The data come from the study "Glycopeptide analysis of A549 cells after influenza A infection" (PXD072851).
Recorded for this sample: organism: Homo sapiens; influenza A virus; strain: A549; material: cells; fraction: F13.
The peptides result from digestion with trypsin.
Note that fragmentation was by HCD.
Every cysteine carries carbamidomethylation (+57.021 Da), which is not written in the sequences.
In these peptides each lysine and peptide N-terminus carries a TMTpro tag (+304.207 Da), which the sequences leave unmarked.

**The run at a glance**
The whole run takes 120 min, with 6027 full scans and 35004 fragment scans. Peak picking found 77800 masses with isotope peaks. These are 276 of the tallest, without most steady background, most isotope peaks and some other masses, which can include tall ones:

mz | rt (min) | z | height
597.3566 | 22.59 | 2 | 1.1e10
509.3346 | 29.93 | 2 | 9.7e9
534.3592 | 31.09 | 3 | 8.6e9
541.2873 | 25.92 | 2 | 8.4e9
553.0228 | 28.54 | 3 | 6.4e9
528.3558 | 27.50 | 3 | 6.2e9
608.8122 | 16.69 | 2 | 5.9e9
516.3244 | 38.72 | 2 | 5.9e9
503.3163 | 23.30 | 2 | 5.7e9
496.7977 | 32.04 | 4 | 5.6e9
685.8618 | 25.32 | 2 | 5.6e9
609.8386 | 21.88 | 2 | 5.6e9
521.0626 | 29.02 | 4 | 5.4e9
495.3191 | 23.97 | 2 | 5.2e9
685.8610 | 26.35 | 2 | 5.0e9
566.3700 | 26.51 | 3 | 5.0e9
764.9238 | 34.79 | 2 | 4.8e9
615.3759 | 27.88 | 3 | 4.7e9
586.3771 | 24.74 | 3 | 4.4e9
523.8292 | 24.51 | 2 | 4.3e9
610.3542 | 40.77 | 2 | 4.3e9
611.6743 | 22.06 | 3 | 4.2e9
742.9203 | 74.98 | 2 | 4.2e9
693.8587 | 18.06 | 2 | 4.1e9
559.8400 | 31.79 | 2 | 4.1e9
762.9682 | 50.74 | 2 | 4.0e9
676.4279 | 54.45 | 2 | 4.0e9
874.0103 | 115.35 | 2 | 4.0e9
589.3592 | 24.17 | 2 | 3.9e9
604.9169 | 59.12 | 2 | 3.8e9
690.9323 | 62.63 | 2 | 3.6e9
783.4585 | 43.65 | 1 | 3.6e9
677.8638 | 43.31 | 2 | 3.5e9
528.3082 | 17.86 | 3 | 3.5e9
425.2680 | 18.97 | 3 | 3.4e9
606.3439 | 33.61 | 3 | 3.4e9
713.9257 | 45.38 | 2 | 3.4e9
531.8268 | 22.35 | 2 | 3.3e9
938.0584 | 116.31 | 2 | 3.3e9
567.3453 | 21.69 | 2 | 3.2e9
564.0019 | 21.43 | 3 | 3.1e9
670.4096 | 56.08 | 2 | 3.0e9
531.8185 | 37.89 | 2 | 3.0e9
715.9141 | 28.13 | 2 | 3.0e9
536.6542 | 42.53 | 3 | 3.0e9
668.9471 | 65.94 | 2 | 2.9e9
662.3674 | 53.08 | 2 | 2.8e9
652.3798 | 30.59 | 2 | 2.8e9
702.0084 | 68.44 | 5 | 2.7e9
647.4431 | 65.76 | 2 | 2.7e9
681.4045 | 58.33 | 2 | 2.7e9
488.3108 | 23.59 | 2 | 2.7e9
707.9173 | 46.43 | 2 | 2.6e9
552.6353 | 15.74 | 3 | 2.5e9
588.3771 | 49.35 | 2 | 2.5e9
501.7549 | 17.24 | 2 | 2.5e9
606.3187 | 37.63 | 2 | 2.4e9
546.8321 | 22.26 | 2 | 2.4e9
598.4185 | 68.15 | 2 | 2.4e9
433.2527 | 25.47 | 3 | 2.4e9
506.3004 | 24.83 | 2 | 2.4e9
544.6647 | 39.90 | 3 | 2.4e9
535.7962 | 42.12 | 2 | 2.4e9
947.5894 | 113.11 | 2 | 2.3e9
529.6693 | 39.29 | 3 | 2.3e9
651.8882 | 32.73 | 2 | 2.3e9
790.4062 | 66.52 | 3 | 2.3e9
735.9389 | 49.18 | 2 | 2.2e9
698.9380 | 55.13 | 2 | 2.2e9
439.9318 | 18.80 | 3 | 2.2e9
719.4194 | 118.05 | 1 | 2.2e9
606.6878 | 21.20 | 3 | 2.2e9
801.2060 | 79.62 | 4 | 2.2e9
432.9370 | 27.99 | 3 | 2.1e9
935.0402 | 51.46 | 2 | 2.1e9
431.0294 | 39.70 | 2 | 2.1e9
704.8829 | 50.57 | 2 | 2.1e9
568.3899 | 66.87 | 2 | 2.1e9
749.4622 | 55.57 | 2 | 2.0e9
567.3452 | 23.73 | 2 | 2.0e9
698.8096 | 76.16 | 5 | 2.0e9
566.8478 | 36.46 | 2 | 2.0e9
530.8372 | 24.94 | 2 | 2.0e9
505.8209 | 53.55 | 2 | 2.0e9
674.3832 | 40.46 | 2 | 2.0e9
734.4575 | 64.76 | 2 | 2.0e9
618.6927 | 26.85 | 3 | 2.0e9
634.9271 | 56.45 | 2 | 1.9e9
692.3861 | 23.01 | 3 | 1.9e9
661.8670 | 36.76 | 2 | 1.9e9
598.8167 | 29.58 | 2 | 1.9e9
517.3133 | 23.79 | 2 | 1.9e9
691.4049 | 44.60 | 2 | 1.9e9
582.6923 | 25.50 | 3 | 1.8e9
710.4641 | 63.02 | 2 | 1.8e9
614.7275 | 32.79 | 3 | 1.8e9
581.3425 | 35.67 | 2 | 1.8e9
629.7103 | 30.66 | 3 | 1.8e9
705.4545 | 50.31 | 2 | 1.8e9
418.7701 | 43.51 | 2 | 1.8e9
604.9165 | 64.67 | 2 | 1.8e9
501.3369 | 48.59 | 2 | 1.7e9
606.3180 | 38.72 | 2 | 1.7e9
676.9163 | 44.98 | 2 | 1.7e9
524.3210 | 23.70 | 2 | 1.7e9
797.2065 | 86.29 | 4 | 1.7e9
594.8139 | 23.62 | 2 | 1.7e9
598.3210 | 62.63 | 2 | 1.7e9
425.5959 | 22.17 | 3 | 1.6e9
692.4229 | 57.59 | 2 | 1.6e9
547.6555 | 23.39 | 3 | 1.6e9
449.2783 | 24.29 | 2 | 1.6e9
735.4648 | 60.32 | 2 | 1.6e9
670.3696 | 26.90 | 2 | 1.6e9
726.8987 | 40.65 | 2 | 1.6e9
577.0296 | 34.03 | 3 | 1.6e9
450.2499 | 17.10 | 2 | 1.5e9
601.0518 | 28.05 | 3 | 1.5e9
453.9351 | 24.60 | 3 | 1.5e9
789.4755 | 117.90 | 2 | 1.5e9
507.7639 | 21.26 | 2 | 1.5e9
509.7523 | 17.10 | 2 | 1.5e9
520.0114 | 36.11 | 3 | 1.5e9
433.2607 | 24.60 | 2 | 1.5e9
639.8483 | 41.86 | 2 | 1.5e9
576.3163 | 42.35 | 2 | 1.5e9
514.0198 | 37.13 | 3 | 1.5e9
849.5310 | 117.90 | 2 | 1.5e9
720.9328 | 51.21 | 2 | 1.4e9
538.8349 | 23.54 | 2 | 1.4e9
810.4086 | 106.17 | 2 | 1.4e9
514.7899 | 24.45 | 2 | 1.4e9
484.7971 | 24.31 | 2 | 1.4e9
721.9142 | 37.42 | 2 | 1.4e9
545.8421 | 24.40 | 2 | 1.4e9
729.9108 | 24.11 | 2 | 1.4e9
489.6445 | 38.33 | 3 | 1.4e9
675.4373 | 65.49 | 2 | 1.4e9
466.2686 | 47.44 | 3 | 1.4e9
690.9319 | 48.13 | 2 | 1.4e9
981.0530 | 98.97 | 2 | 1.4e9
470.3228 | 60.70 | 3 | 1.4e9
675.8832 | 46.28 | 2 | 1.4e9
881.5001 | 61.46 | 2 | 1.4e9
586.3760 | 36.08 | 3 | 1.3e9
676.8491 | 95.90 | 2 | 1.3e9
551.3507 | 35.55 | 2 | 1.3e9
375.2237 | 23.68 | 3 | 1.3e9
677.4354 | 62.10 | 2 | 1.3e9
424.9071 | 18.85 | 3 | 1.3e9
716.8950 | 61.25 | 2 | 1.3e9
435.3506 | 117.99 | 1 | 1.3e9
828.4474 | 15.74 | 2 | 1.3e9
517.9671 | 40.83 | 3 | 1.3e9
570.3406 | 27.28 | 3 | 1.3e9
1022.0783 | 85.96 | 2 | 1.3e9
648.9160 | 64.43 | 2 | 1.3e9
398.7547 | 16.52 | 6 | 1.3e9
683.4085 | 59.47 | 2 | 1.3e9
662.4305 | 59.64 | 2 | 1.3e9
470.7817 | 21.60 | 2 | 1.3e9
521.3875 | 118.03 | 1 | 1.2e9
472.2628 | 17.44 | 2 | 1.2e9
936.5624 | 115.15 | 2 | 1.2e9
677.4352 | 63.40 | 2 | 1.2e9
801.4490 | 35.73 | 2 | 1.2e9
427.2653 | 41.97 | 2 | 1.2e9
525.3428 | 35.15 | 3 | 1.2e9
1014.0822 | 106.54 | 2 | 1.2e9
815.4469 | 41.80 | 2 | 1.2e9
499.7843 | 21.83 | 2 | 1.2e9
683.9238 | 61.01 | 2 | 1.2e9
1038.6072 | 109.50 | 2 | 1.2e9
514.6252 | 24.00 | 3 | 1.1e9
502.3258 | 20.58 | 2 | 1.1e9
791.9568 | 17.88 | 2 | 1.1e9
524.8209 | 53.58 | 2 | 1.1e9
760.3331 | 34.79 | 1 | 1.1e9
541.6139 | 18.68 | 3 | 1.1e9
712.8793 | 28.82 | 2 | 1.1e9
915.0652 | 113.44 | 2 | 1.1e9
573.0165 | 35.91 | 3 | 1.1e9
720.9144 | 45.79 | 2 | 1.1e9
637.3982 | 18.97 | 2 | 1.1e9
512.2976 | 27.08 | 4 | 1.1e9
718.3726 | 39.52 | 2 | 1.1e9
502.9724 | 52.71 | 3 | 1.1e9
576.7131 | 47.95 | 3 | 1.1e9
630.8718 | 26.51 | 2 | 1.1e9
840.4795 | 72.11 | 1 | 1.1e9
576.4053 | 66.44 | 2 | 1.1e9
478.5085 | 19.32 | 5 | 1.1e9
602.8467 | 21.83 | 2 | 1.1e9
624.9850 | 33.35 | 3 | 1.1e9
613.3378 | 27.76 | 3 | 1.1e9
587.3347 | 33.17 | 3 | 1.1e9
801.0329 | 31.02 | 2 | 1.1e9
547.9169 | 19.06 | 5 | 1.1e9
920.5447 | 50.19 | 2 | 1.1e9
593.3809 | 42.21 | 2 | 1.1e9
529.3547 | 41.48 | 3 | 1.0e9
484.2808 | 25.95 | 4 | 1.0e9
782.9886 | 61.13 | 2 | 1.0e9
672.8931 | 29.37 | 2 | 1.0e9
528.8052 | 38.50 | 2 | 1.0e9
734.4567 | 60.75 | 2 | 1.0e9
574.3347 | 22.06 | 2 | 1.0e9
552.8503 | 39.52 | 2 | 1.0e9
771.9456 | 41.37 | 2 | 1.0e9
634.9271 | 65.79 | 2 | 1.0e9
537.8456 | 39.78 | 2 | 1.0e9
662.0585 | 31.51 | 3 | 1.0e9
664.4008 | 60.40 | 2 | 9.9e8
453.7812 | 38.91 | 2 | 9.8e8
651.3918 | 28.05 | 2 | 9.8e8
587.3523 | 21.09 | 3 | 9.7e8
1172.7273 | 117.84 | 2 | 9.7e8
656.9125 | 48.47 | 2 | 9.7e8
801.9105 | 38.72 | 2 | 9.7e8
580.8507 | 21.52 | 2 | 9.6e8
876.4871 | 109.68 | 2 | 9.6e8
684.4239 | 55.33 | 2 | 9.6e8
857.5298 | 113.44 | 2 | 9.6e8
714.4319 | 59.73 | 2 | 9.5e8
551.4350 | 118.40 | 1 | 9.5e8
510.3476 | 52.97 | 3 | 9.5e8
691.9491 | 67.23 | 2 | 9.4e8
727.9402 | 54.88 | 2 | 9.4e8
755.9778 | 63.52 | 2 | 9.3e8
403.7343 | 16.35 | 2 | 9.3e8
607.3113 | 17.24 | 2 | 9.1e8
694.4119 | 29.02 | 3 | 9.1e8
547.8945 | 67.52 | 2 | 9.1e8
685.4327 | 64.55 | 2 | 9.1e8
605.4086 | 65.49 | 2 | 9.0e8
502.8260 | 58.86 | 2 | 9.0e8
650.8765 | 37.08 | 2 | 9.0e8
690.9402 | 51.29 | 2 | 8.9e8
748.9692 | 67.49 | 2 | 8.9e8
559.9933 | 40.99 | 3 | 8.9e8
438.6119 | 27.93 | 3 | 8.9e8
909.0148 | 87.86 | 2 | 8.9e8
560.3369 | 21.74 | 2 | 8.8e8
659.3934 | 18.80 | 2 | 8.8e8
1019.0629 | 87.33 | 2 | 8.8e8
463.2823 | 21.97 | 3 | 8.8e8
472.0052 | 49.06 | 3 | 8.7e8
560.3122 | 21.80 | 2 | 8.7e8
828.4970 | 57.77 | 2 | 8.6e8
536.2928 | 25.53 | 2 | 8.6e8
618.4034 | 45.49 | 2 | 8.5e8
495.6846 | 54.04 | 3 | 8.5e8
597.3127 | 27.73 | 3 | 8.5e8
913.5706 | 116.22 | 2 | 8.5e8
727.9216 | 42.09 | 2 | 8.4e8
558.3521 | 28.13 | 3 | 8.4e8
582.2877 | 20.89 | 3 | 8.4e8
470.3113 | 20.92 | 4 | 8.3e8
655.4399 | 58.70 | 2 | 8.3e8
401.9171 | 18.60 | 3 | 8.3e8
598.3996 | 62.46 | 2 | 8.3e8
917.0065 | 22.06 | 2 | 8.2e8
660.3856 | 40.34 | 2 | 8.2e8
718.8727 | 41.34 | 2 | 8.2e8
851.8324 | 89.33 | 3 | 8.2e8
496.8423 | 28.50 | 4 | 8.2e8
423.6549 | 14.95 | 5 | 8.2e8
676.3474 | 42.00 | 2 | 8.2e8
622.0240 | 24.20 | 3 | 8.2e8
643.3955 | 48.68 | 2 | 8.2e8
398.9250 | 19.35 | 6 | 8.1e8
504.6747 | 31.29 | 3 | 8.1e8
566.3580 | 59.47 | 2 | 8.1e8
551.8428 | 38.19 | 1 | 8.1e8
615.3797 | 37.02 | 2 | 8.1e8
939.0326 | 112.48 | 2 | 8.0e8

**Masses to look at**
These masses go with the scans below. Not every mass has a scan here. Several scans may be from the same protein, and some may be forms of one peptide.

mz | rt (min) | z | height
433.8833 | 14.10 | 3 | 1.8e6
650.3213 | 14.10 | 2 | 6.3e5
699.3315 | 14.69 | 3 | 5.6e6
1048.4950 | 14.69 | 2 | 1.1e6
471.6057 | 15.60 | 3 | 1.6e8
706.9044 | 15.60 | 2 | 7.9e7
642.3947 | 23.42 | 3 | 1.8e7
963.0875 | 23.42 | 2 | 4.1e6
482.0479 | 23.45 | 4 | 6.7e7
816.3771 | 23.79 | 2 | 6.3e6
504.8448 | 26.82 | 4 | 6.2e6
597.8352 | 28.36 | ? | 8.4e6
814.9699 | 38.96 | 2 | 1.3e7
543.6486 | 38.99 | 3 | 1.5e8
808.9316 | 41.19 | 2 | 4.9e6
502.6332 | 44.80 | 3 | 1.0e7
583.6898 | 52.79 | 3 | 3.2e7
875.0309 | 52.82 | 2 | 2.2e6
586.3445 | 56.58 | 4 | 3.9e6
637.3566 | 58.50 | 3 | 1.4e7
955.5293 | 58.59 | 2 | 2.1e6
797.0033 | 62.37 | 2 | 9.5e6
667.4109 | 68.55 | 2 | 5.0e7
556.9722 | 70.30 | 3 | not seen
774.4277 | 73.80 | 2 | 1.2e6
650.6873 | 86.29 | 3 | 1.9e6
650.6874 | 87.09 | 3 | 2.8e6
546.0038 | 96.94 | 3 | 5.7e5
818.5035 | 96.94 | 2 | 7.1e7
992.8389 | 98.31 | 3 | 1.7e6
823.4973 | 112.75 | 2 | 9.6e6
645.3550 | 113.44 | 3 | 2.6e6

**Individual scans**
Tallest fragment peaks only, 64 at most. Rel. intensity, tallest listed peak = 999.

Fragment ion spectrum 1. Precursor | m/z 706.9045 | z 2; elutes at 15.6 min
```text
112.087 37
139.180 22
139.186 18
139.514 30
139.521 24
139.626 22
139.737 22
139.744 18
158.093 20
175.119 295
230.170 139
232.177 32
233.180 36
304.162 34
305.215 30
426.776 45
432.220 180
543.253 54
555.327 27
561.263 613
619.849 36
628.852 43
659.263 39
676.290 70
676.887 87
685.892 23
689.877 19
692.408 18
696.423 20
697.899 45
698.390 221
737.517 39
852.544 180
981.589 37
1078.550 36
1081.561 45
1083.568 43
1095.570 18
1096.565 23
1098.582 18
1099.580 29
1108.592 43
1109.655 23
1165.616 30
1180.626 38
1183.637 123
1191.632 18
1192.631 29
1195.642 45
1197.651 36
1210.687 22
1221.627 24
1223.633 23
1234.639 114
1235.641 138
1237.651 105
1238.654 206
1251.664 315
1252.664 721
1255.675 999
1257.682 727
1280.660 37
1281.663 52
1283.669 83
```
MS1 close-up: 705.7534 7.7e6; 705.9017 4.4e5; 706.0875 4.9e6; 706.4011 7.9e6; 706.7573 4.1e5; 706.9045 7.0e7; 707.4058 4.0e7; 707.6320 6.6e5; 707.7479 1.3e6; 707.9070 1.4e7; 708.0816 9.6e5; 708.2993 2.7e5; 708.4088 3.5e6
Call: KDEAGER, 98%
Fragment matches: imm. R-NH3 = 112.087, y(1)-NH3 = 158.093, y(1) = 175.119, y(2) = 304.162, tag ion = 305.215, y(4) = 432.220, y(5)-H2O = 543.253, b(5)(2+) = 555.327, y(5) = 561.263, b(6)(2+) = 619.849, y(6)-NH3 = 659.263, y(6) = 676.290, precursor-H2O(2+) = 697.899, precursor-NH3(2+) = 698.390, b(1) = 737.517, b(2) = 852.544, b(3) = 981.589, b(5) = 1109.655

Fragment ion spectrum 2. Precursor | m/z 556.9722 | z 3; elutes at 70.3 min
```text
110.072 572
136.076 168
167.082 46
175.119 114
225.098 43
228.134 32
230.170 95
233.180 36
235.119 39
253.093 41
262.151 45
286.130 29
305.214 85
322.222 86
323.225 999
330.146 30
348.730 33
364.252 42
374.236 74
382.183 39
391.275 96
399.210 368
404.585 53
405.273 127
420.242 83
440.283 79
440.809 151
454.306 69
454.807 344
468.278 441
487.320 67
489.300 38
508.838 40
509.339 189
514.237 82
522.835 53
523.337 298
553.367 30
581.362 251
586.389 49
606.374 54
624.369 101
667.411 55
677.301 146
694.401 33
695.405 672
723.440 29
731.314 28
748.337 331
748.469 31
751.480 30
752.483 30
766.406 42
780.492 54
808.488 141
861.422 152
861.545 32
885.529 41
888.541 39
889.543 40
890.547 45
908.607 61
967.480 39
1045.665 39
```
Call: YINILAYDHSR, 99%
Fragment matches: imm. H = 110.072, imm. Y = 136.076, y(1) = 175.119, HS internal = 225.098, IN internal = 228.134, DH internal = 253.093, y(2) = 262.151, tag ion = 305.214, y(5)-H2O(2+) = 330.146, y(3)-NH3 = 382.183, y(3) = 399.210, a(1) = 440.283, INIL internal = 454.306, b(1) = 468.278, y(4) = 514.237, a(2) = 553.367, b(2) = 581.362, a(3) = 667.411, y(5) = 677.301, b(3) = 695.405, y(6)-NH3 = 731.314, y(6) = 748.337, a(4) = 780.492, b(4) = 808.488, y(7) = 861.422

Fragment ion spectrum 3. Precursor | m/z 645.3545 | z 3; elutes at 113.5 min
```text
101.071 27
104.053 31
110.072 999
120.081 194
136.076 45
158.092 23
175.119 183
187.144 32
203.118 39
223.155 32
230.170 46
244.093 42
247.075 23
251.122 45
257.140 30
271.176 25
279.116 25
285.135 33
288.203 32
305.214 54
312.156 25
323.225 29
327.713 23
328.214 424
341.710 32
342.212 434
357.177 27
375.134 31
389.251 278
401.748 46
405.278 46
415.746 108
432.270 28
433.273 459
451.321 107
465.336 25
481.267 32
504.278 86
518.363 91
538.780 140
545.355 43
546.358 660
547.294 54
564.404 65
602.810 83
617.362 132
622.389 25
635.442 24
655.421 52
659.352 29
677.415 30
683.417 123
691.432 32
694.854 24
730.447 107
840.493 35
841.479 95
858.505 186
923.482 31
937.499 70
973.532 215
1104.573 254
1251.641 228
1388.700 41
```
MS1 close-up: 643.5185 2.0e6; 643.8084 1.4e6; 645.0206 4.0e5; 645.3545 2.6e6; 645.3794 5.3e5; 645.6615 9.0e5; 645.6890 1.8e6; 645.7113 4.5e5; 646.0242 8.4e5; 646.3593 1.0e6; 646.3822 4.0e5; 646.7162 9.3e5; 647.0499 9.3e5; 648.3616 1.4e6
Call: QLHFMDQLLDTIR, 99%
Fragment matches: imm. Q = 101.071, imm. M = 104.053, imm. H = 110.072, imm. F = 120.081, y(1)-NH3 = 158.092, y(1) = 175.119, DQ internal = 244.093, MD internal = 247.075, FM-CO internal = 251.122, HF-CO internal = 257.140, y(2)-NH3 = 271.176, FM internal = 279.116, HF internal = 285.135, y(2) = 288.203, tag ion = 305.214, b(3)(2+) = 342.212, DQL internal = 357.177, MDQ internal = 375.134, y(3) = 389.251, a(1) = 405.278, b(4)(2+) = 415.746, b(1) = 433.273, b(5)(2+) = 481.267, y(4) = 504.278, a(2) = 518.363, b(6)(2+) = 538.780, b(2) = 546.358, b(7)(2+) = 602.810, y(5) = 617.362, a(3) = 655.421, b(8)(2+) = 659.352, b(3) = 683.417, y(11)(2+) = 694.854, y(6) = 730.447, y(7)-H2O = 840.493, y(7)-NH3 = 841.479, y(7) = 858.505, y(8) = 973.532, y(9) = 1104.573, y(10) = 1251.641, y(11) = 1388.700

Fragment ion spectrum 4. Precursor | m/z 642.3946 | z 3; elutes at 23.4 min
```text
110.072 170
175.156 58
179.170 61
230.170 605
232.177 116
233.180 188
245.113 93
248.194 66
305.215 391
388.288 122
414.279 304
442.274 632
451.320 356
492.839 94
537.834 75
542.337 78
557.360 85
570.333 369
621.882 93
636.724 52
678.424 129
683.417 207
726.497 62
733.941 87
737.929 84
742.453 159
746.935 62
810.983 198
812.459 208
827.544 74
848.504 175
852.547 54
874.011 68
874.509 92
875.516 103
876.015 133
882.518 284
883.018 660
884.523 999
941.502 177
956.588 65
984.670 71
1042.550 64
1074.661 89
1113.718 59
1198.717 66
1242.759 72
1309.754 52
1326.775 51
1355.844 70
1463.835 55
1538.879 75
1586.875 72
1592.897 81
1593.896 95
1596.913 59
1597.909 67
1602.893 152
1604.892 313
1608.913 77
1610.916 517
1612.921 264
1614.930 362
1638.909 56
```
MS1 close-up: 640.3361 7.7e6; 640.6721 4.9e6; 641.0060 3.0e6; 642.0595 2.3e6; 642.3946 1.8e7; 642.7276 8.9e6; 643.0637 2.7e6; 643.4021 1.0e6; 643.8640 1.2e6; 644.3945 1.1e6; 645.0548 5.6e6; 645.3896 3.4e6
Call: HQLEETKK, 99%
Fragment matches: imm. H = 110.072, tag ion = 305.215, a(1) = 414.279, b(1) = 442.274, y(1) = 451.320, y(3)(2+) = 492.839, a(2) = 542.337, y(4)(2+) = 557.360, b(2) = 570.333, y(5)(2+) = 621.882, precursor-NH3(3+) = 636.724, y(6)(2+) = 678.424, b(3) = 683.417, y(7)-NH3(2+) = 733.941, b(7)(2+) = 737.929, y(7)(2+) = 742.453, b(4) = 812.459, b(5) = 941.502, y(3) = 984.670, b(6) = 1042.550, y(4) = 1113.718, y(5) = 1242.759, y(6) = 1355.844

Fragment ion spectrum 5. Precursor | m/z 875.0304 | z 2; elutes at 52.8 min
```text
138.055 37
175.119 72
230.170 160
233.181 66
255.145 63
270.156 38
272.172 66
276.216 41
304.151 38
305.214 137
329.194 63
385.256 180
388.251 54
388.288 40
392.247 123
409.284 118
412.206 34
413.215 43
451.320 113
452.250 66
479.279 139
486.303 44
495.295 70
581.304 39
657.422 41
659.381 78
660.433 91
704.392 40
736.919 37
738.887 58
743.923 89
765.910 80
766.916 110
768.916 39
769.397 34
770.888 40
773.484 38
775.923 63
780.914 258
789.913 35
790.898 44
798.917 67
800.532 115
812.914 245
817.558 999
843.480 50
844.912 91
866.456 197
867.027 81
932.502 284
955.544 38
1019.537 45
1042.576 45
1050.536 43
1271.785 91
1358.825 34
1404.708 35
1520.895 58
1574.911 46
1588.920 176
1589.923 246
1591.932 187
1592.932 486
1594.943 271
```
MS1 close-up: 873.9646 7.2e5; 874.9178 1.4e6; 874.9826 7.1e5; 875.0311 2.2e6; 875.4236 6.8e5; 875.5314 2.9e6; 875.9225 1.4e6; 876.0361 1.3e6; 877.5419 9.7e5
Call: SSPQLDPLRK, 95%
Fragment matches: tag ion = 305.214, b(1) = 392.247, y(1) = 451.320, b(2) = 479.279, b(4) = 704.392, y(4)-NH3 = 800.532, y(4) = 817.558, b(6) = 932.502

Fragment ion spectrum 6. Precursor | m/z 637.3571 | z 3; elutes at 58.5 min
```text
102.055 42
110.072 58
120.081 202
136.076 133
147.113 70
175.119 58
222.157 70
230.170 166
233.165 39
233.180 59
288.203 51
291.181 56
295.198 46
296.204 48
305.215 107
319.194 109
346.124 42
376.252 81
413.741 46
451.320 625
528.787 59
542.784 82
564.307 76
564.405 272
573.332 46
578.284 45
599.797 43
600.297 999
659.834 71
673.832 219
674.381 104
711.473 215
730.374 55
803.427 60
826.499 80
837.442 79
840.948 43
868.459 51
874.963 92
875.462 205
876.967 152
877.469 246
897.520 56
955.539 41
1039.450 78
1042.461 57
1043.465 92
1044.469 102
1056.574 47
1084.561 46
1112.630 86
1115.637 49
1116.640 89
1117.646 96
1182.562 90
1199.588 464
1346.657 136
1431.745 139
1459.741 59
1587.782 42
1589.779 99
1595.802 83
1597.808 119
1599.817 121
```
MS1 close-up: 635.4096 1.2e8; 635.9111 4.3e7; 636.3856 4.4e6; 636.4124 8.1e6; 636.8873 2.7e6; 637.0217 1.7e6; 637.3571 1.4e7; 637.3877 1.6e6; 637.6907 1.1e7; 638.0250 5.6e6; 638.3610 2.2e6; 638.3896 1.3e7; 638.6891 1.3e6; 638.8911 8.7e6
Call: RETYTEDFIK, 99%
Fragment matches: imm. E = 102.055, imm. F = 120.081, imm. Y = 136.076, tag ion = 305.215, TED internal = 346.124, y(1) = 451.320, b(6)(2+) = 542.784, y(2) = 564.405, b(2)-NH3 = 573.332, b(7)(2+) = 600.297, b(8)(2+) = 673.832, b(3)-NH3 = 674.381, y(3) = 711.473, b(9)(2+) = 730.374, y(4) = 826.499, b(4)-NH3 = 837.442, y(5) = 955.539, b(6) = 1084.561, b(7)-NH3 = 1182.562, b(7) = 1199.588, b(8) = 1346.657, y(9)-H2O = 1431.745, b(9) = 1459.741

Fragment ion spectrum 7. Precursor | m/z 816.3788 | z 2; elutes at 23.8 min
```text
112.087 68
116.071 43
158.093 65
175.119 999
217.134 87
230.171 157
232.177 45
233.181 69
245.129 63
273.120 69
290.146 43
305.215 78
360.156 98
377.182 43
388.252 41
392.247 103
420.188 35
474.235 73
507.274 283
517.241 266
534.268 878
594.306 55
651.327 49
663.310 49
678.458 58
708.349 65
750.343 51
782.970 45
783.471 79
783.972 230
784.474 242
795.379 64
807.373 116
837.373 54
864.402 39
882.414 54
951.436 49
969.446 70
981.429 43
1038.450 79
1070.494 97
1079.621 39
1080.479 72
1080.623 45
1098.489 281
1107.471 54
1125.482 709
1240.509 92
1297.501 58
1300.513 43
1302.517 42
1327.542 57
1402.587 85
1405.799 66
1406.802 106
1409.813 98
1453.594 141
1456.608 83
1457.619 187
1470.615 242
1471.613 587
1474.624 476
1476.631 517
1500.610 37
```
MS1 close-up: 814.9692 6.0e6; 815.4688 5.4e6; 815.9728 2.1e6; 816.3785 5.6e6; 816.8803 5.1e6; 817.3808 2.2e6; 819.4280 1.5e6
Call: SDSGGSSSEPFDR, 99%
Fragment matches: imm. R-NH3 = 112.087, y(1)-NH3 = 158.093, y(1) = 175.119, PF-CO internal = 217.134, PF internal = 245.129, y(2)-NH3 = 273.120, y(2) = 290.146, tag ion = 305.215, PFD internal = 360.156, b(1) = 392.247, y(3)-NH3 = 420.188, b(2) = 507.274, y(4)-NH3 = 517.241, y(4) = 534.268, b(3) = 594.306, b(4) = 651.327, y(5) = 663.310, b(5) = 708.349, y(6) = 750.343, b(6) = 795.379, precursor-H2O(2+) = 807.373, y(7) = 837.373, b(7)-H2O = 864.402, b(7) = 882.414, b(8)-H2O = 951.436, b(8) = 969.446, y(9) = 981.429, y(10) = 1038.450, a(9) = 1070.494, b(9)-H2O = 1080.479, b(9) = 1098.489, y(11)-H2O = 1107.471, y(11) = 1125.482, y(12) = 1240.509

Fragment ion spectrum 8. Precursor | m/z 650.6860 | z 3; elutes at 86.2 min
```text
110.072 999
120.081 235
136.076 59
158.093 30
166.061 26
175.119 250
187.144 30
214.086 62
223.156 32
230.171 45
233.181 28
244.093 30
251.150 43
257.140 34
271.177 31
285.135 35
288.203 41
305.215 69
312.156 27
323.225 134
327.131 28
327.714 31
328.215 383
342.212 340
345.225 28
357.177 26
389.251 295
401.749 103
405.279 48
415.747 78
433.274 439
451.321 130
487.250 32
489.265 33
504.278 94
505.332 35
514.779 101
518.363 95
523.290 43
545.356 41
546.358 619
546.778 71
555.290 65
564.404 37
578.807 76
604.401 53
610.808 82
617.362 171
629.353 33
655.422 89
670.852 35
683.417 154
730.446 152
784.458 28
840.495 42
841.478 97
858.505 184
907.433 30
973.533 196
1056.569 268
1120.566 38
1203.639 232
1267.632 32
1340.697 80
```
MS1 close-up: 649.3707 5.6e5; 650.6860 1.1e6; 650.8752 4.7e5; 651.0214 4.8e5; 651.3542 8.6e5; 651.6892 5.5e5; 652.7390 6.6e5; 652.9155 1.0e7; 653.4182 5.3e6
Compared with scan 3, this peptide measures about 15.99 Da heavier. Recurring here: that scan's y(1), y(2), y(3), y(4), y(5), y(6), y(7) and y(8). Shifted by that mass, divided by the ion's charge: that scan's b(5)(2+) to 489.265, b(6)(2+) to 546.778, b(7)(2+) to 610.808, y(9) to 1120.566, y(10) to 1267.632.
Call: QLHFM[Oxidation]DQLLDTIR, 99%
Fragment matches: imm. H = 110.072, imm. F = 120.081, y(1)-NH3 = 158.093, y(1) = 175.119, LH-CO internal = 223.156, DQ internal = 244.093, LH internal = 251.150, HF-CO internal = 257.140, y(2)-NH3 = 271.177, HF internal = 285.135, y(2) = 288.203, tag ion = 305.215, b(3)(2+) = 342.212, DQL internal = 357.177, y(3) = 389.251, a(1) = 405.279, b(4)(2+) = 415.747, b(1) = 433.274, y(4)-NH3 = 487.250, b(5)(2+) = 489.265, y(4) = 504.278, a(2) = 518.363, b(2) = 546.358, b(6)(2+) = 546.778, b(7)(2+) = 610.808, y(5) = 617.362, precursor-CH4SO(3+) = 629.353, a(3) = 655.422, b(3) = 683.417, y(6) = 730.446, y(7)-H2O = 840.495, y(7)-NH3 = 841.478, y(7) = 858.505, y(8) = 973.533, y(9)-CH4SO = 1056.569, y(9) = 1120.566, y(10)-CH4SO = 1203.639, y(10) = 1267.632, y(11)-CH4SO = 1340.697

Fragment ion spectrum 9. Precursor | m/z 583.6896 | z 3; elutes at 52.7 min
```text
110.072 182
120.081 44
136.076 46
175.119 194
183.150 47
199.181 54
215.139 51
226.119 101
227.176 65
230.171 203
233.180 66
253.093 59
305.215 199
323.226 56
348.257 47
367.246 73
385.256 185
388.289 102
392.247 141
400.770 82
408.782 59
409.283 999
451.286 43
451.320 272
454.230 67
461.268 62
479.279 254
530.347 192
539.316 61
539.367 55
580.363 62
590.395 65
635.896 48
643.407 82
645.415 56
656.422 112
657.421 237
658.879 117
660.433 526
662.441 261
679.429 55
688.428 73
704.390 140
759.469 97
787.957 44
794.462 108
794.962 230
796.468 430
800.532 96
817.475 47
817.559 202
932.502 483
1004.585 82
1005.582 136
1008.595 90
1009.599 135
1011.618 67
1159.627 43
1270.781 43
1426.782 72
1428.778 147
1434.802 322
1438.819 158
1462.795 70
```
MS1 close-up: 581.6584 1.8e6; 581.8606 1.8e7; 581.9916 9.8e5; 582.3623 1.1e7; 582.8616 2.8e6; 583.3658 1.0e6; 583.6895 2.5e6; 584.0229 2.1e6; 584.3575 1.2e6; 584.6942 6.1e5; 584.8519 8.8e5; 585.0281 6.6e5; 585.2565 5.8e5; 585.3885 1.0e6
The same neutral mass as scan 5, at another charge and at about the same time. Recurring here: that scan's b(1), b(2), b(4), b(6), y(1) and y(4).
Call: SSPQLDPLRK, 99%
Fragment matches: tag ion = 305.215, PLR internal = 367.246, b(1) = 392.247, y(4)-NH3(2+) = 400.770, y(4)(2+) = 409.283, a(2) = 451.286, y(1) = 451.320, PQLD internal = 454.230, b(2)-H2O = 461.268, b(2) = 479.279, y(2)-NH3 = 590.395, y(8)(2+) = 635.896, b(4) = 704.390, y(4)-NH3 = 800.532, b(5) = 817.475, y(4) = 817.559, b(6) = 932.502, y(8) = 1270.781

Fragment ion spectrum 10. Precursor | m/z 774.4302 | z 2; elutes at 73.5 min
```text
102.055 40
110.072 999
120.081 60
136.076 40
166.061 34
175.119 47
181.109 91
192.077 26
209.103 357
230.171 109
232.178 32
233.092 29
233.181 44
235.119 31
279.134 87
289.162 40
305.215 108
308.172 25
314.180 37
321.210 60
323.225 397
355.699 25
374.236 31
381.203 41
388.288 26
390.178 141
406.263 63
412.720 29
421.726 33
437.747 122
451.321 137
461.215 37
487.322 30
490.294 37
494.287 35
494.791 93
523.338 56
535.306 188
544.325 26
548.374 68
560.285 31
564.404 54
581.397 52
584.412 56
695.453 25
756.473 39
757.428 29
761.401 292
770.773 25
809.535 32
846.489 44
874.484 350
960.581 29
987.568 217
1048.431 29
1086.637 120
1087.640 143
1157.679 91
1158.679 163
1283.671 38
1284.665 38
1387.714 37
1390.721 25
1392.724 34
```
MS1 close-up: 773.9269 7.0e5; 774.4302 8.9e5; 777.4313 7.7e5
Call: no reliable match

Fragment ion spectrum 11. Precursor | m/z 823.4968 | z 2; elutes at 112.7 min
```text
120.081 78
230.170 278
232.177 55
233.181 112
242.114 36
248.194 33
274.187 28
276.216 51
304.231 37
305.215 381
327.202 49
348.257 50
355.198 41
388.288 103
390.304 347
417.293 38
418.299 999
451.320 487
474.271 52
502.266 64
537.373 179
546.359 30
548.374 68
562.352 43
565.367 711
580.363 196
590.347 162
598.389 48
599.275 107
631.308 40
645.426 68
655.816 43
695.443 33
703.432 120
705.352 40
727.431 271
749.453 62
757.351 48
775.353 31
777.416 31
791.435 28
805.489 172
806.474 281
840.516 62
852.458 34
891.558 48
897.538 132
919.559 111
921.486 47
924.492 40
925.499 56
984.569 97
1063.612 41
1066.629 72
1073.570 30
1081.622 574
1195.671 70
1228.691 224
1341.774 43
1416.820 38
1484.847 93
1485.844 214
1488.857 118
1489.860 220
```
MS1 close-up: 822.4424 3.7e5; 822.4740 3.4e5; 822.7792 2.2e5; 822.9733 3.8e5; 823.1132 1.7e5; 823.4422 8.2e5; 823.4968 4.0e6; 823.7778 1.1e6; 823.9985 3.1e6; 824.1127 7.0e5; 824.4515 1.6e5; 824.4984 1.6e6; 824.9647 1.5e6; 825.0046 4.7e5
Call: LFPSGLFEK, 99%
Fragment matches: imm. F = 120.081, PSG internal = 242.114, tag ion = 305.215, PSGL internal = 355.198, a(1) = 390.304, b(1) = 418.299, y(1) = 451.320, PSGLF internal = 502.266, a(2) = 537.373, y(2)-H2O = 562.352, b(2) = 565.367, y(2) = 580.363, PSGLFE internal = 631.308, y(3) = 727.431, b(4) = 749.453, b(5) = 806.474, y(4) = 840.516, a(6) = 891.558, y(5) = 897.538, b(6) = 919.559, y(6) = 984.569, y(7)-H2O = 1063.612, b(7) = 1066.629, y(7) = 1081.622, b(8) = 1195.671, y(8) = 1228.691

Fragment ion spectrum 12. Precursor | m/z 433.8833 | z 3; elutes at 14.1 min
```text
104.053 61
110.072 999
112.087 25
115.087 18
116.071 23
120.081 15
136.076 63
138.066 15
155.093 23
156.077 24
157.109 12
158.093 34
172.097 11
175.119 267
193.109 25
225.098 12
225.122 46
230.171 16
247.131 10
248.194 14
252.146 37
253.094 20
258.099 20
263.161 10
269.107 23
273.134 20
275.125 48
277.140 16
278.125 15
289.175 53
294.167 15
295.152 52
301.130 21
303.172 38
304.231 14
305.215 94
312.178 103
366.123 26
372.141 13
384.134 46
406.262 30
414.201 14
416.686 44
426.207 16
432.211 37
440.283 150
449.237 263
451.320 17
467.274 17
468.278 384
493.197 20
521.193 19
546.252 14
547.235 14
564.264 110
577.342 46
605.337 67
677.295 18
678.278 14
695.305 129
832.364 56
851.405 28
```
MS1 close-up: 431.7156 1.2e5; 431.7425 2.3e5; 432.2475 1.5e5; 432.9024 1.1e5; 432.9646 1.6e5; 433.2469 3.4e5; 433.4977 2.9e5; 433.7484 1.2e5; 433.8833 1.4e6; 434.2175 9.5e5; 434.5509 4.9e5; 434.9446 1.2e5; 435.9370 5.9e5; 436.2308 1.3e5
Call: YHMDHHR, 99%
Fragment matches: imm. M = 104.053, imm. H = 110.072, imm. R-NH3 = 112.087, imm. Y = 136.076, y(1)-H2O = 157.109, y(1)-NH3 = 158.093, y(1) = 175.119, DH-CO internal = 225.098, y(3)(2+) = 225.122, HH-CO internal = 247.131, DH internal = 253.094, HM internal = 269.107, HH internal = 275.125, y(6)(3+) = 278.125, b(2)-H2O(2+) = 294.167, y(2)-NH3 = 295.152, b(2)(2+) = 303.172, tag ion = 305.215, y(2) = 312.178, HMD internal = 384.134, y(6)(2+) = 416.686, b(4)(2+) = 426.207, y(3)-NH3 = 432.211, a(1) = 440.283, y(3) = 449.237, b(1) = 468.278, HMDH internal = 521.193, y(4)-H2O = 546.252, y(4)-NH3 = 547.235, y(4) = 564.264, a(2) = 577.342, b(2) = 605.337, y(5)-H2O = 677.295, y(5)-NH3 = 678.278, y(5) = 695.305, y(6) = 832.364, b(4) = 851.405

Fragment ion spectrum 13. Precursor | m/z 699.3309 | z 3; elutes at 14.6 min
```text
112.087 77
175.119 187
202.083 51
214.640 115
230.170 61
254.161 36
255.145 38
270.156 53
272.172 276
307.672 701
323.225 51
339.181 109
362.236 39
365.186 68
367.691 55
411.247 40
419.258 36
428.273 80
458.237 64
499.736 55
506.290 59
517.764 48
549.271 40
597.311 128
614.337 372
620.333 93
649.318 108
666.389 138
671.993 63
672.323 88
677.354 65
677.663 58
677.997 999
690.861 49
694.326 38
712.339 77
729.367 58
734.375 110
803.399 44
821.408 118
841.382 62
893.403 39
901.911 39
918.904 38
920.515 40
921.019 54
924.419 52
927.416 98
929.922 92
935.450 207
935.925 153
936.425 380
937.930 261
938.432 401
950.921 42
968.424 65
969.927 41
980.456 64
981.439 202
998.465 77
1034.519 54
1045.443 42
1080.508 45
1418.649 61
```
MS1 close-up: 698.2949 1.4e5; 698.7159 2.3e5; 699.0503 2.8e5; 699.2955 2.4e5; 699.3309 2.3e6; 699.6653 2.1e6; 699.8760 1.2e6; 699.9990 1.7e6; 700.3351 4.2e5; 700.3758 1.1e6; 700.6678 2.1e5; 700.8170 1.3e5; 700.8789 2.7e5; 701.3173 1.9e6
Call: GGSNGGSNVGM[Oxidation]EDGERPR, 99%
Fragment matches: imm. R-NH3 = 112.087, y(1) = 175.119, SN internal = 202.083, y(3)(2+) = 214.640, y(2)-H2O = 254.161, y(2)-NH3 = 255.145, y(4)-H2O(2+) = 270.156, y(2) = 272.172, y(5)(2+) = 307.672, b(1) = 362.236, y(6)(2+) = 365.186, y(3)-NH3 = 411.247, b(2) = 419.258, y(3) = 428.273, b(3) = 506.290, y(5)-NH3 = 597.311, y(5) = 614.337, b(4) = 620.333, b(5) = 677.354, precursor-CH4SO(3+) = 677.997, y(6)-NH3 = 712.339, y(6) = 729.367, b(6) = 734.375, b(7)-H2O = 803.399, b(7) = 821.408, y(7)-NH3 = 841.382, b(8) = 935.450, y(9)-CH4SO = 998.465, b(9) = 1034.519, y(9)-NH3 = 1045.443, b(13)-CH4SO = 1418.649

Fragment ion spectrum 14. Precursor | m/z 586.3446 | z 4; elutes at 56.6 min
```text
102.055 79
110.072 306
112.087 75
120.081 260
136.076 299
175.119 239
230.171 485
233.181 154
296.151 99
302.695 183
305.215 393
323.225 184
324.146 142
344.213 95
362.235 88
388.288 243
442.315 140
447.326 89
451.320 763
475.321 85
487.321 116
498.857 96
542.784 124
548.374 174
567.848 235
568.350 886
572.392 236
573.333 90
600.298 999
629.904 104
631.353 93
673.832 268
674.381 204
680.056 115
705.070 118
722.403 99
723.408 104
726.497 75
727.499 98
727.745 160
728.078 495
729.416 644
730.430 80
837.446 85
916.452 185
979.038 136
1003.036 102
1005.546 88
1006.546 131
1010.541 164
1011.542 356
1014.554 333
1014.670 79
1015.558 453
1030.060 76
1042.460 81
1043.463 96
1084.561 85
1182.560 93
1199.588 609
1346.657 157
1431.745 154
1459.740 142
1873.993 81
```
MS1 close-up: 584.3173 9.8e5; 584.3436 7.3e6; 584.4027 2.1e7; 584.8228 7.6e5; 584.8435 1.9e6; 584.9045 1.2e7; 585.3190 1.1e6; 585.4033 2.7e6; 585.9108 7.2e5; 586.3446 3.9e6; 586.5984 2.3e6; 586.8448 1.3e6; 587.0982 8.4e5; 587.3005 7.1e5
Compared with scan 6, the neutral mass is about 432.30 Da heavier. Recurring here: scan 6's b(6), b(6)(2+), b(7), b(7)(2+), b(8), b(8)(2+), b(9) and y(1).
Call: RETYTEDFIKK, 99%
Fragment matches: imm. E = 102.055, imm. R-NH3 = 112.087, imm. F = 120.081, imm. Y = 136.076, tag ion = 305.215, y(2)(2+) = 442.315, y(1) = 451.320, y(3)(2+) = 498.857, b(6)(2+) = 542.784, y(4)(2+) = 572.392, b(2)-NH3 = 573.333, b(7)(2+) = 600.298, y(5)(2+) = 629.904, b(10)(3+) = 631.353, b(8)(2+) = 673.832, b(3)-NH3 = 674.381, b(4)-NH3 = 837.446, b(6) = 1084.561, b(7)-NH3 = 1182.560, b(7) = 1199.588, b(8) = 1346.657, a(9) = 1431.745, b(9) = 1459.740

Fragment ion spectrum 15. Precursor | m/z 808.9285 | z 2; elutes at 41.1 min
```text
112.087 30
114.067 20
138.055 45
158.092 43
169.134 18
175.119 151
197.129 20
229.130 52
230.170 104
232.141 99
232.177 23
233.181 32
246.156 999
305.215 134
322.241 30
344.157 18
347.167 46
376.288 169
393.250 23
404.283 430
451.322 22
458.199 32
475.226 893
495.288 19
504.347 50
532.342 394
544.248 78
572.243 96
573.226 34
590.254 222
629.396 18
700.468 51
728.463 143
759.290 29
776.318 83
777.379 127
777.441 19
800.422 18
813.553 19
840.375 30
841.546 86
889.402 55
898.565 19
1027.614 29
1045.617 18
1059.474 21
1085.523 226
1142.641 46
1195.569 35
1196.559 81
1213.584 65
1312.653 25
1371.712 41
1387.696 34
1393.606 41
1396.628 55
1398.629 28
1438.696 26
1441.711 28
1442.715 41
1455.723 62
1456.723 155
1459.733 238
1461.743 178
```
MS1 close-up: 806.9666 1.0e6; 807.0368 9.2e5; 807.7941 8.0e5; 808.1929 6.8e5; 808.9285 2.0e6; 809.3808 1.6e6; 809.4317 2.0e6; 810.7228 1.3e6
Call: VQPVIGEN[Deamidated]GGDAR, 90%
Fragment matches: imm. R-NH3 = 112.087, y(1)-NH3 = 158.092, PV-CO internal = 169.134, y(1) = 175.119, PV internal = 197.129, y(2)-NH3 = 229.130, y(2) = 246.156, tag ion = 305.215, y(3)-NH3 = 344.157, a(1) = 376.288, b(1) = 404.283, y(5)-NH3 = 458.199, y(5) = 475.226, a(2) = 504.347, b(2) = 532.342, y(6)-H2O = 572.243, y(6)-NH3 = 573.226, y(6) = 590.254, b(3) = 629.396, a(4) = 700.468, b(4) = 728.463, y(8)-NH3 = 759.290, y(8) = 776.318, precursor-NH3(2+) = 800.422, a(5) = 813.553, b(5) = 841.546, y(9) = 889.402, b(6) = 898.565, b(7) = 1027.614, y(11) = 1085.523, b(8) = 1142.641, y(12)-H2O = 1195.569, y(12)-NH3 = 1196.559, y(12) = 1213.584, b(11) = 1371.712

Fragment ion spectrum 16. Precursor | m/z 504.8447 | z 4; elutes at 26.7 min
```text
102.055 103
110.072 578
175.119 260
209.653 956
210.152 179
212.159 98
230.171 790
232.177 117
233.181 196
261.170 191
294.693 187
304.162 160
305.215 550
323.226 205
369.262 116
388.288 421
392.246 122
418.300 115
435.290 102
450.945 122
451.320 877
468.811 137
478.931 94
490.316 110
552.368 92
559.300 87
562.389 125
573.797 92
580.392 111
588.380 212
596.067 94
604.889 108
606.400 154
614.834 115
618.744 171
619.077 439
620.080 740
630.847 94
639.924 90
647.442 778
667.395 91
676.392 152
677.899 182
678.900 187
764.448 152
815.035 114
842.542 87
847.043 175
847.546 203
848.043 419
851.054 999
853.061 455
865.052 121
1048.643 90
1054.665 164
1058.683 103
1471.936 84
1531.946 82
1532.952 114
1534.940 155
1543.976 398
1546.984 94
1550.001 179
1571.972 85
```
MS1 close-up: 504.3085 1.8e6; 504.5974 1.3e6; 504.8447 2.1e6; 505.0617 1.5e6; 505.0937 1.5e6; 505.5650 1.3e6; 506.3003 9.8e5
Call: KAQKPVK via the M+1 peak, 55%
Fragment matches: tag ion = 305.215, b(1)(2+) = 369.262, y(1) = 451.320, b(3)(2+) = 468.811, y(6)(2+) = 639.924, y(3) = 647.442

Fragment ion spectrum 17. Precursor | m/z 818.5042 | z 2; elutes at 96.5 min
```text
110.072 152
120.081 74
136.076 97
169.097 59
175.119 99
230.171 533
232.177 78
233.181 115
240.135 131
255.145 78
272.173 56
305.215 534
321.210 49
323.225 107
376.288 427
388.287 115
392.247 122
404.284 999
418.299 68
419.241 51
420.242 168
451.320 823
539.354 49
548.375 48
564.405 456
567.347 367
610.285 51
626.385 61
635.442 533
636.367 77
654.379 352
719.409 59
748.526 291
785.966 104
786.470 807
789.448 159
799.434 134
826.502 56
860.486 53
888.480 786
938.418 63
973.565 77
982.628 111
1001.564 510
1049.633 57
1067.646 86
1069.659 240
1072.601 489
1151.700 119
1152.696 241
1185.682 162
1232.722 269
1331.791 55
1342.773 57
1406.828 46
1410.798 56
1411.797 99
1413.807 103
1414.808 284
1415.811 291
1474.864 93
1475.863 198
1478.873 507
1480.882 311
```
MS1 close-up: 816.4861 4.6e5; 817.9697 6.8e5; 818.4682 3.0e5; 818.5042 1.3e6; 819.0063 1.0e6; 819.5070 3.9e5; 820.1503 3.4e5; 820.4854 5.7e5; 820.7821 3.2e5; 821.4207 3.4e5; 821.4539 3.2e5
Call: VYSYALALK, 99%
Fragment matches: imm. Y = 136.076, tag ion = 305.215, a(1) = 376.288, b(1) = 404.284, y(1) = 451.320, a(2) = 539.354, y(2) = 564.405, b(2) = 567.347, a(3) = 626.385, y(3) = 635.442, b(3)-H2O = 636.367, b(3) = 654.379, y(4) = 748.526, b(4)-H2O = 799.434, a(5) = 860.486, b(5) = 888.480, a(6) = 973.565, y(6) = 982.628, b(6) = 1001.564, y(7) = 1069.659, b(7) = 1072.601, b(8) = 1185.682, y(8) = 1232.722

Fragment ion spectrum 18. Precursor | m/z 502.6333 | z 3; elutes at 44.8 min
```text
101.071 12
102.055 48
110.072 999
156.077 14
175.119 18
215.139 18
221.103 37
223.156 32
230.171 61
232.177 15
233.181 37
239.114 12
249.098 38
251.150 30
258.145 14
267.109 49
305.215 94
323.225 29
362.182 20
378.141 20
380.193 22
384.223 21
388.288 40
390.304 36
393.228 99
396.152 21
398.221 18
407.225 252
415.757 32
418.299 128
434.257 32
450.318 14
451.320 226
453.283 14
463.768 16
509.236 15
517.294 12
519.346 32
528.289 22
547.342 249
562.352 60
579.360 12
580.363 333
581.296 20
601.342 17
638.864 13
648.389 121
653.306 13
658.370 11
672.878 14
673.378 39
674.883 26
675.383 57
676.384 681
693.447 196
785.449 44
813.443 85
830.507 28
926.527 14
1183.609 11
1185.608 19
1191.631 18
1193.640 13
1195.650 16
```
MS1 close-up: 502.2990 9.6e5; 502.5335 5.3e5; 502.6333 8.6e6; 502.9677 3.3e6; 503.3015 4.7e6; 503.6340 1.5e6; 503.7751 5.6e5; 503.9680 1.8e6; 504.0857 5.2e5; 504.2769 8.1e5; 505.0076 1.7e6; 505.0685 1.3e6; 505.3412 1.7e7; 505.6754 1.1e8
Call: LEEHLEK, 99%
Fragment matches: imm. E = 102.055, imm. H = 110.072, HL-CO internal = 223.156, EH-CO internal = 239.114, EH-H2O internal = 249.098, HL internal = 251.150, EH internal = 267.109, tag ion = 305.215, EHL-H2O internal = 362.182, EEH-H2O internal = 378.141, EHL internal = 380.193, a(1) = 390.304, EEH internal = 396.152, b(4)-H2O(2+) = 398.221, b(4)(2+) = 407.225, y(4)(2+) = 415.757, b(1) = 418.299, y(1) = 451.320, b(5)(2+) = 463.768, EEHL internal = 509.236, a(2) = 519.346, b(6)(2+) = 528.289, b(2) = 547.342, y(2)-H2O = 562.352, y(2) = 580.363, a(3) = 648.389, b(3)-H2O = 658.370, b(3) = 676.384, y(3) = 693.447, a(4) = 785.449, b(4) = 813.443, y(4) = 830.507, b(5) = 926.527

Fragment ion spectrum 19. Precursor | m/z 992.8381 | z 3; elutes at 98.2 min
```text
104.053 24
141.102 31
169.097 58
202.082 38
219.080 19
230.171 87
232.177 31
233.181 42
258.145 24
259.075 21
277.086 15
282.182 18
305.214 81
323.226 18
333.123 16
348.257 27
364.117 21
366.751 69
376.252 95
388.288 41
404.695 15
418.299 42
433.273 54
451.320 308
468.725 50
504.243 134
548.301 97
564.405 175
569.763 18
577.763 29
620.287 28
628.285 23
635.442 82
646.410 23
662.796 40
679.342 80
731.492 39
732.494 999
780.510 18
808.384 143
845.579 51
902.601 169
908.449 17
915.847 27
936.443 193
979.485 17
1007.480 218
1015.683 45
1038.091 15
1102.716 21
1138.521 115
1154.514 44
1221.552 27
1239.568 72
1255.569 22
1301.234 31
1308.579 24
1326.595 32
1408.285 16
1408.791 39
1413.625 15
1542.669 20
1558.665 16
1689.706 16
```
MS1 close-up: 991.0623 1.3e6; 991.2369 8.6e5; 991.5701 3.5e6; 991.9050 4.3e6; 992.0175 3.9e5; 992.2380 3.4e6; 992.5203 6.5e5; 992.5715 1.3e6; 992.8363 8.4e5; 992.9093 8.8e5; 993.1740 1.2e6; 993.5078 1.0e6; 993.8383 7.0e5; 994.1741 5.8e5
Call: QDMEQAMTSSEM[Oxidation]ANSLGLPALK, 99%
Fragment matches: imm. M = 104.053, PA-CO internal = 141.102, PA internal = 169.097, NS internal = 202.082, M[Oxidation]A internal = 219.080, SLG internal = 258.145, EM[Oxidation]-H2O internal = 259.075, EM[Oxidation] internal = 277.086, LPA internal = 282.182, tag ion = 305.214, M[Oxidation]AN internal = 333.123, SEM[Oxidation] internal = 364.117, y(4)(2+) = 366.751, b(1) = 433.273, y(1) = 451.320, b(2) = 548.301, y(2) = 564.405, y(3) = 635.442, b(3) = 679.342, y(4) = 732.494, b(4) = 808.384, y(5) = 845.579, y(6) = 902.601, a(5) = 908.449, b(5) = 936.443, a(6) = 979.485, b(6) = 1007.480, y(7) = 1015.683, y(8) = 1102.716, b(7) = 1138.521, b(8)-H2O = 1221.552, b(8) = 1239.568, b(9)-H2O = 1308.579, b(9) = 1326.595, b(10) = 1413.625, b(11) = 1542.669, b(12) = 1689.706

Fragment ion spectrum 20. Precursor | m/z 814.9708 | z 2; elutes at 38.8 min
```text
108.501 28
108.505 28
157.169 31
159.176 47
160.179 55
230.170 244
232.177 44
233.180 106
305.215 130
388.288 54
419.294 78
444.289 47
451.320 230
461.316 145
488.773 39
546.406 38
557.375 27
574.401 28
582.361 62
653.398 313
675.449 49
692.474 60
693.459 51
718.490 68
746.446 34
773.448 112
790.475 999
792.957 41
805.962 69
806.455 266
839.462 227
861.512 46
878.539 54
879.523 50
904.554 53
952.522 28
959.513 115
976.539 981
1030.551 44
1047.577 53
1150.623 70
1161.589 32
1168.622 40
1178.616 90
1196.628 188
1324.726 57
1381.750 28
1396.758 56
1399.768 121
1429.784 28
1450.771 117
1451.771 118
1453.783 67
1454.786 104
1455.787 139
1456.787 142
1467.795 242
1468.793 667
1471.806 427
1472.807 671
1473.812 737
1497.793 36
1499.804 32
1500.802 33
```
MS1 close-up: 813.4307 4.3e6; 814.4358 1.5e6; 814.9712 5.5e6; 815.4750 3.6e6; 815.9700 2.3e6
Call: RLTDADAMK, 99%
Fragment matches: tag ion = 305.215, y(1) = 451.320, b(1) = 461.316, b(6)(2+) = 488.773, a(2) = 546.406, b(2)-NH3 = 557.375, b(2) = 574.401, y(2) = 582.361, y(3) = 653.398, b(3) = 675.449, b(4)-NH3 = 773.448, b(4) = 790.475, precursor-H2O(2+) = 805.962, precursor-NH3(2+) = 806.455, y(5) = 839.462, b(5) = 861.512, b(6)-NH3 = 959.513, b(6) = 976.539, b(7)-NH3 = 1030.551, b(7) = 1047.577, a(8) = 1150.623, b(8)-NH3 = 1161.589, y(8) = 1168.622, b(8) = 1178.616

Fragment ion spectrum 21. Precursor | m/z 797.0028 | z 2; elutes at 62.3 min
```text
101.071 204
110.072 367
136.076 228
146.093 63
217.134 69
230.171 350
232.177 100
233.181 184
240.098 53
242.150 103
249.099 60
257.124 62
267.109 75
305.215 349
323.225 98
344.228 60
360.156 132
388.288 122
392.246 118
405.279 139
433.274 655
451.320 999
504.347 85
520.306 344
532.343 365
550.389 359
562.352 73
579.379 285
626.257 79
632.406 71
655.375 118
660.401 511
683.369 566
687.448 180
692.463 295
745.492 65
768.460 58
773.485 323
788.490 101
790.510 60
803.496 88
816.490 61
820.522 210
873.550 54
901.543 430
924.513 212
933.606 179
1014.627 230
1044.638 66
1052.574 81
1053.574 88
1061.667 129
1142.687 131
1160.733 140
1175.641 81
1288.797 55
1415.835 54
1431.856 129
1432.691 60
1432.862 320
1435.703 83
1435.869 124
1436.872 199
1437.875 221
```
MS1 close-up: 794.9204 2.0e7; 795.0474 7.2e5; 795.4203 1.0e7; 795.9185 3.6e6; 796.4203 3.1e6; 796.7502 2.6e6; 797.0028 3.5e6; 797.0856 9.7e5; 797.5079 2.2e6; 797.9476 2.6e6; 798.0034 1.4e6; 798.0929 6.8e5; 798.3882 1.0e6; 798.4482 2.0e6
Call: QVQLQLQK, 99%
Fragment matches: imm. Q = 101.071, QL internal = 242.150, tag ion = 305.215, a(1) = 405.279, b(1) = 433.274, y(1) = 451.320, a(2) = 504.347, b(2) = 532.343, y(2)-NH3 = 562.352, y(2) = 579.379, a(3) = 632.406, b(3) = 660.401, y(3) = 692.463, a(4) = 745.492, b(4) = 773.485, precursor-NH3(2+) = 788.490, y(4)-NH3 = 803.496, y(4) = 820.522, a(5) = 873.550, b(5) = 901.543, y(5) = 933.606, b(6) = 1014.627, y(6)-NH3 = 1044.638, y(6) = 1061.667, b(7) = 1142.687, y(7) = 1160.733

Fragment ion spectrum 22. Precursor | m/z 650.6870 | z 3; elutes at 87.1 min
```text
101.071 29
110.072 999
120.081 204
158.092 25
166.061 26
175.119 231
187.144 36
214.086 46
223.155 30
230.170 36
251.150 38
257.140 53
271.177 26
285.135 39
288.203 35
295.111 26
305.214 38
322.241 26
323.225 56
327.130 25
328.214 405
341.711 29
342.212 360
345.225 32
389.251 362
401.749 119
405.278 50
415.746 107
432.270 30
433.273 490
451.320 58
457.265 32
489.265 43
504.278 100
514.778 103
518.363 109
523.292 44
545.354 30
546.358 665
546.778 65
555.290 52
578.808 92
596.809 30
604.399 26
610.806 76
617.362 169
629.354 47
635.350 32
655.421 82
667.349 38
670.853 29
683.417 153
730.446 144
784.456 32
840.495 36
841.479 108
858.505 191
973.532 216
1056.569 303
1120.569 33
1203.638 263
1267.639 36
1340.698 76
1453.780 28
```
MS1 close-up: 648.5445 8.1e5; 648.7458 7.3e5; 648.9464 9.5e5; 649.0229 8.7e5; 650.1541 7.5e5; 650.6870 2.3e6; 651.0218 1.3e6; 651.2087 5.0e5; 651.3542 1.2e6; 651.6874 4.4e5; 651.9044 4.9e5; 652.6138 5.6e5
The same precursor as scan 8. Recurring here: scan 8's y(3), y(4), y(5), y(6), y(7), y(8), y(9) and y(10).
Call: QLHFM[Oxidation]DQLLDTIR, 99%
Fragment matches: imm. Q = 101.071, imm. H = 110.072, imm. F = 120.081, y(1)-NH3 = 158.092, y(1) = 175.119, LH-CO internal = 223.155, LH internal = 251.150, HF-CO internal = 257.140, y(2)-NH3 = 271.177, HF internal = 285.135, y(2) = 288.203, FM[Oxidation] internal = 295.111, tag ion = 305.214, b(3)(2+) = 342.212, y(3) = 389.251, a(1) = 405.278, b(4)(2+) = 415.746, b(1) = 433.273, b(5)(2+) = 489.265, y(4) = 504.278, a(2) = 518.363, b(2) = 546.358, b(6)(2+) = 546.778, b(7)(2+) = 610.806, y(5) = 617.362, precursor-CH4SO(3+) = 629.354, a(3) = 655.421, b(8)(2+) = 667.349, b(3) = 683.417, y(6) = 730.446, y(7)-H2O = 840.495, y(7)-NH3 = 841.479, y(7) = 858.505, y(8) = 973.532, y(9)-CH4SO = 1056.569, y(9) = 1120.569, y(10)-CH4SO = 1203.638, y(10) = 1267.639, y(11)-CH4SO = 1340.698, y(12)-CH4SO = 1453.780

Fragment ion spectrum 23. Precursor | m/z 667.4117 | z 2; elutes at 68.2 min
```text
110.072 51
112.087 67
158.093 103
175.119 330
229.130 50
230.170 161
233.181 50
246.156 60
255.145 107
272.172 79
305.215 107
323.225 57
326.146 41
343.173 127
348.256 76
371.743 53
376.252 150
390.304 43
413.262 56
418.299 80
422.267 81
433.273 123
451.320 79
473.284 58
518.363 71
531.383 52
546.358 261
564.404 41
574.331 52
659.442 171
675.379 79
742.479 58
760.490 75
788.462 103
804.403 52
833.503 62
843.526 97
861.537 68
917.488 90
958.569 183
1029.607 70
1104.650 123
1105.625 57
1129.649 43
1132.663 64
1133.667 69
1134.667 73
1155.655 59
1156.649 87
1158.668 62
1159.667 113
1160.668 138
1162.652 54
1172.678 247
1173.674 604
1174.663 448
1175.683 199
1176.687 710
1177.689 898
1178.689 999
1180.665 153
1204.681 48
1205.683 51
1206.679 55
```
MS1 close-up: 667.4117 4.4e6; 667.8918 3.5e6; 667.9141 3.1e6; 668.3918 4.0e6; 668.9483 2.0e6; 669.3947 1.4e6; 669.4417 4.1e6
Call: AGILTTLNAR, 99%
Fragment matches: imm. R-NH3 = 112.087, y(1)-NH3 = 158.093, y(1) = 175.119, y(2)-NH3 = 229.130, y(2) = 246.156, tag ion = 305.215, y(3)-NH3 = 343.173, a(1) = 348.256, b(1) = 376.252, b(2) = 433.273, y(4) = 473.284, a(3) = 518.363, b(3) = 546.358, y(5) = 574.331, b(4) = 659.442, y(6) = 675.379, b(5)-H2O = 742.479, b(5) = 760.490, y(7) = 788.462, b(6)-H2O = 843.526, b(6) = 861.537, y(9) = 958.569
Likely co-fragmented peptide: LLSNTVMPR, 2+, precursor 667.89. Ions: y(2) = 272.172, b(2) = 531.383, y(7) = 804.403, b(5) = 833.503, y(8) = 917.488, b(8) = 1160.668

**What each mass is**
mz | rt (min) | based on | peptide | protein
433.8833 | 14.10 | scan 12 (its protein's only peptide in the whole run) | YHMDHHR | DEGS1 (rests on one peptide)
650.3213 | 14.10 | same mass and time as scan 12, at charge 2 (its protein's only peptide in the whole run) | YHMDHHR | DEGS1 (rests on one peptide)
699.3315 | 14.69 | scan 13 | GGSNGGSNVGM[Oxidation]EDGERPR | PRRC2A
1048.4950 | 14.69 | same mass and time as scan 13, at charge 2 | GGSNGGSNVGM[Oxidation]EDGERPR | PRRC2A
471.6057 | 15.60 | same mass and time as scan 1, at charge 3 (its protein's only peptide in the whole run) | KDEAGER | PMFBP1 (rests on one peptide)
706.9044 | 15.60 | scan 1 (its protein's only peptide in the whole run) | KDEAGER | PMFBP1 (rests on one peptide)
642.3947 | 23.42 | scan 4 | HQLEETKK | OSBP
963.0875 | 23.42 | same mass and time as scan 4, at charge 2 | HQLEETKK | OSBP
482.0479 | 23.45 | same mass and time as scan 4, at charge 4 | HQLEETKK | OSBP
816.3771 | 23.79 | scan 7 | SDSGGSSSEPFDR | PRRC2A
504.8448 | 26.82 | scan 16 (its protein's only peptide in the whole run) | KAQKPVK via the M+1 peak (uncertain) | VPS4B, if the peptide is right (rests on one peptide)
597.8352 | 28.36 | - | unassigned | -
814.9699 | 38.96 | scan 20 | RLTDADAMK | ATP5F1A
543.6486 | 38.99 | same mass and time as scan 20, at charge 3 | RLTDADAMK | ATP5F1A
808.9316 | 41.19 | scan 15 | VQPVIGEN[Deamidated]GGDAR | OSBP
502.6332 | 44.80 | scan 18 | LEEHLEK | HOOK3 (or a close relative)
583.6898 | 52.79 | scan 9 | SSPQLDPLRK | LSM14A
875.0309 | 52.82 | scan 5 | SSPQLDPLRK | LSM14A
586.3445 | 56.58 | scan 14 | RETYTEDFIKK | MRPS9
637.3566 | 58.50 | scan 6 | RETYTEDFIK | MRPS9
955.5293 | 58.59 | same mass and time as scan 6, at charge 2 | RETYTEDFIK | MRPS9
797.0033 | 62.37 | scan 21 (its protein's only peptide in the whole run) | QVQLQLQK | CIZ1 (rests on one peptide)
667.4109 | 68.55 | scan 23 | AGILTTLNAR | MCM7
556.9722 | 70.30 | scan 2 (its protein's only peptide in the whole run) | YINILAYDHSR | PTPRG (rests on one peptide)
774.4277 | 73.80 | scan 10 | unassigned | -
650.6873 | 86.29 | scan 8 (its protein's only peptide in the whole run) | QLHFM[Oxidation]DQLLDTIR | HAUS7 (rests on one peptide)
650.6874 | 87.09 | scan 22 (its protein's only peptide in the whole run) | QLHFM[Oxidation]DQLLDTIR | HAUS7 (rests on one peptide)
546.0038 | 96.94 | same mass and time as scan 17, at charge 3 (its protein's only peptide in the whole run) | VYSYALALK | NUDT5 (rests on one peptide)
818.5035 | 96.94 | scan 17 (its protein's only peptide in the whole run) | VYSYALALK | NUDT5 (rests on one peptide)
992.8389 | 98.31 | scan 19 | QDMEQAMTSSEM[Oxidation]ANSLGLPALK | ARL1
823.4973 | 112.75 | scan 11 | LFPSGLFEK | MRPS9
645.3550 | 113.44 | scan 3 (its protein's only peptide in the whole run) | QLHFMDQLLDTIR | HAUS7 (rests on one peptide)

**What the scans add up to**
- Scans 4 and 15: 2 peptides of Oxysterol-binding protein 1 (OSBP, P22059). These scans cover residues 396-403 and 655-667 of its 807 residues.
- Scans 6, 11 and 14: 3 peptides of Small ribosomal subunit protein uS9m (MRPS9, P82933). These scans cover residues 66-76 and 111-119 of its 396 residues.
- Scans 7 and 13: 2 peptides of Protein PRRC2A (PRRC2A, P48634). These scans cover residues 759-771 and 1224-1241 of its 2157 residues.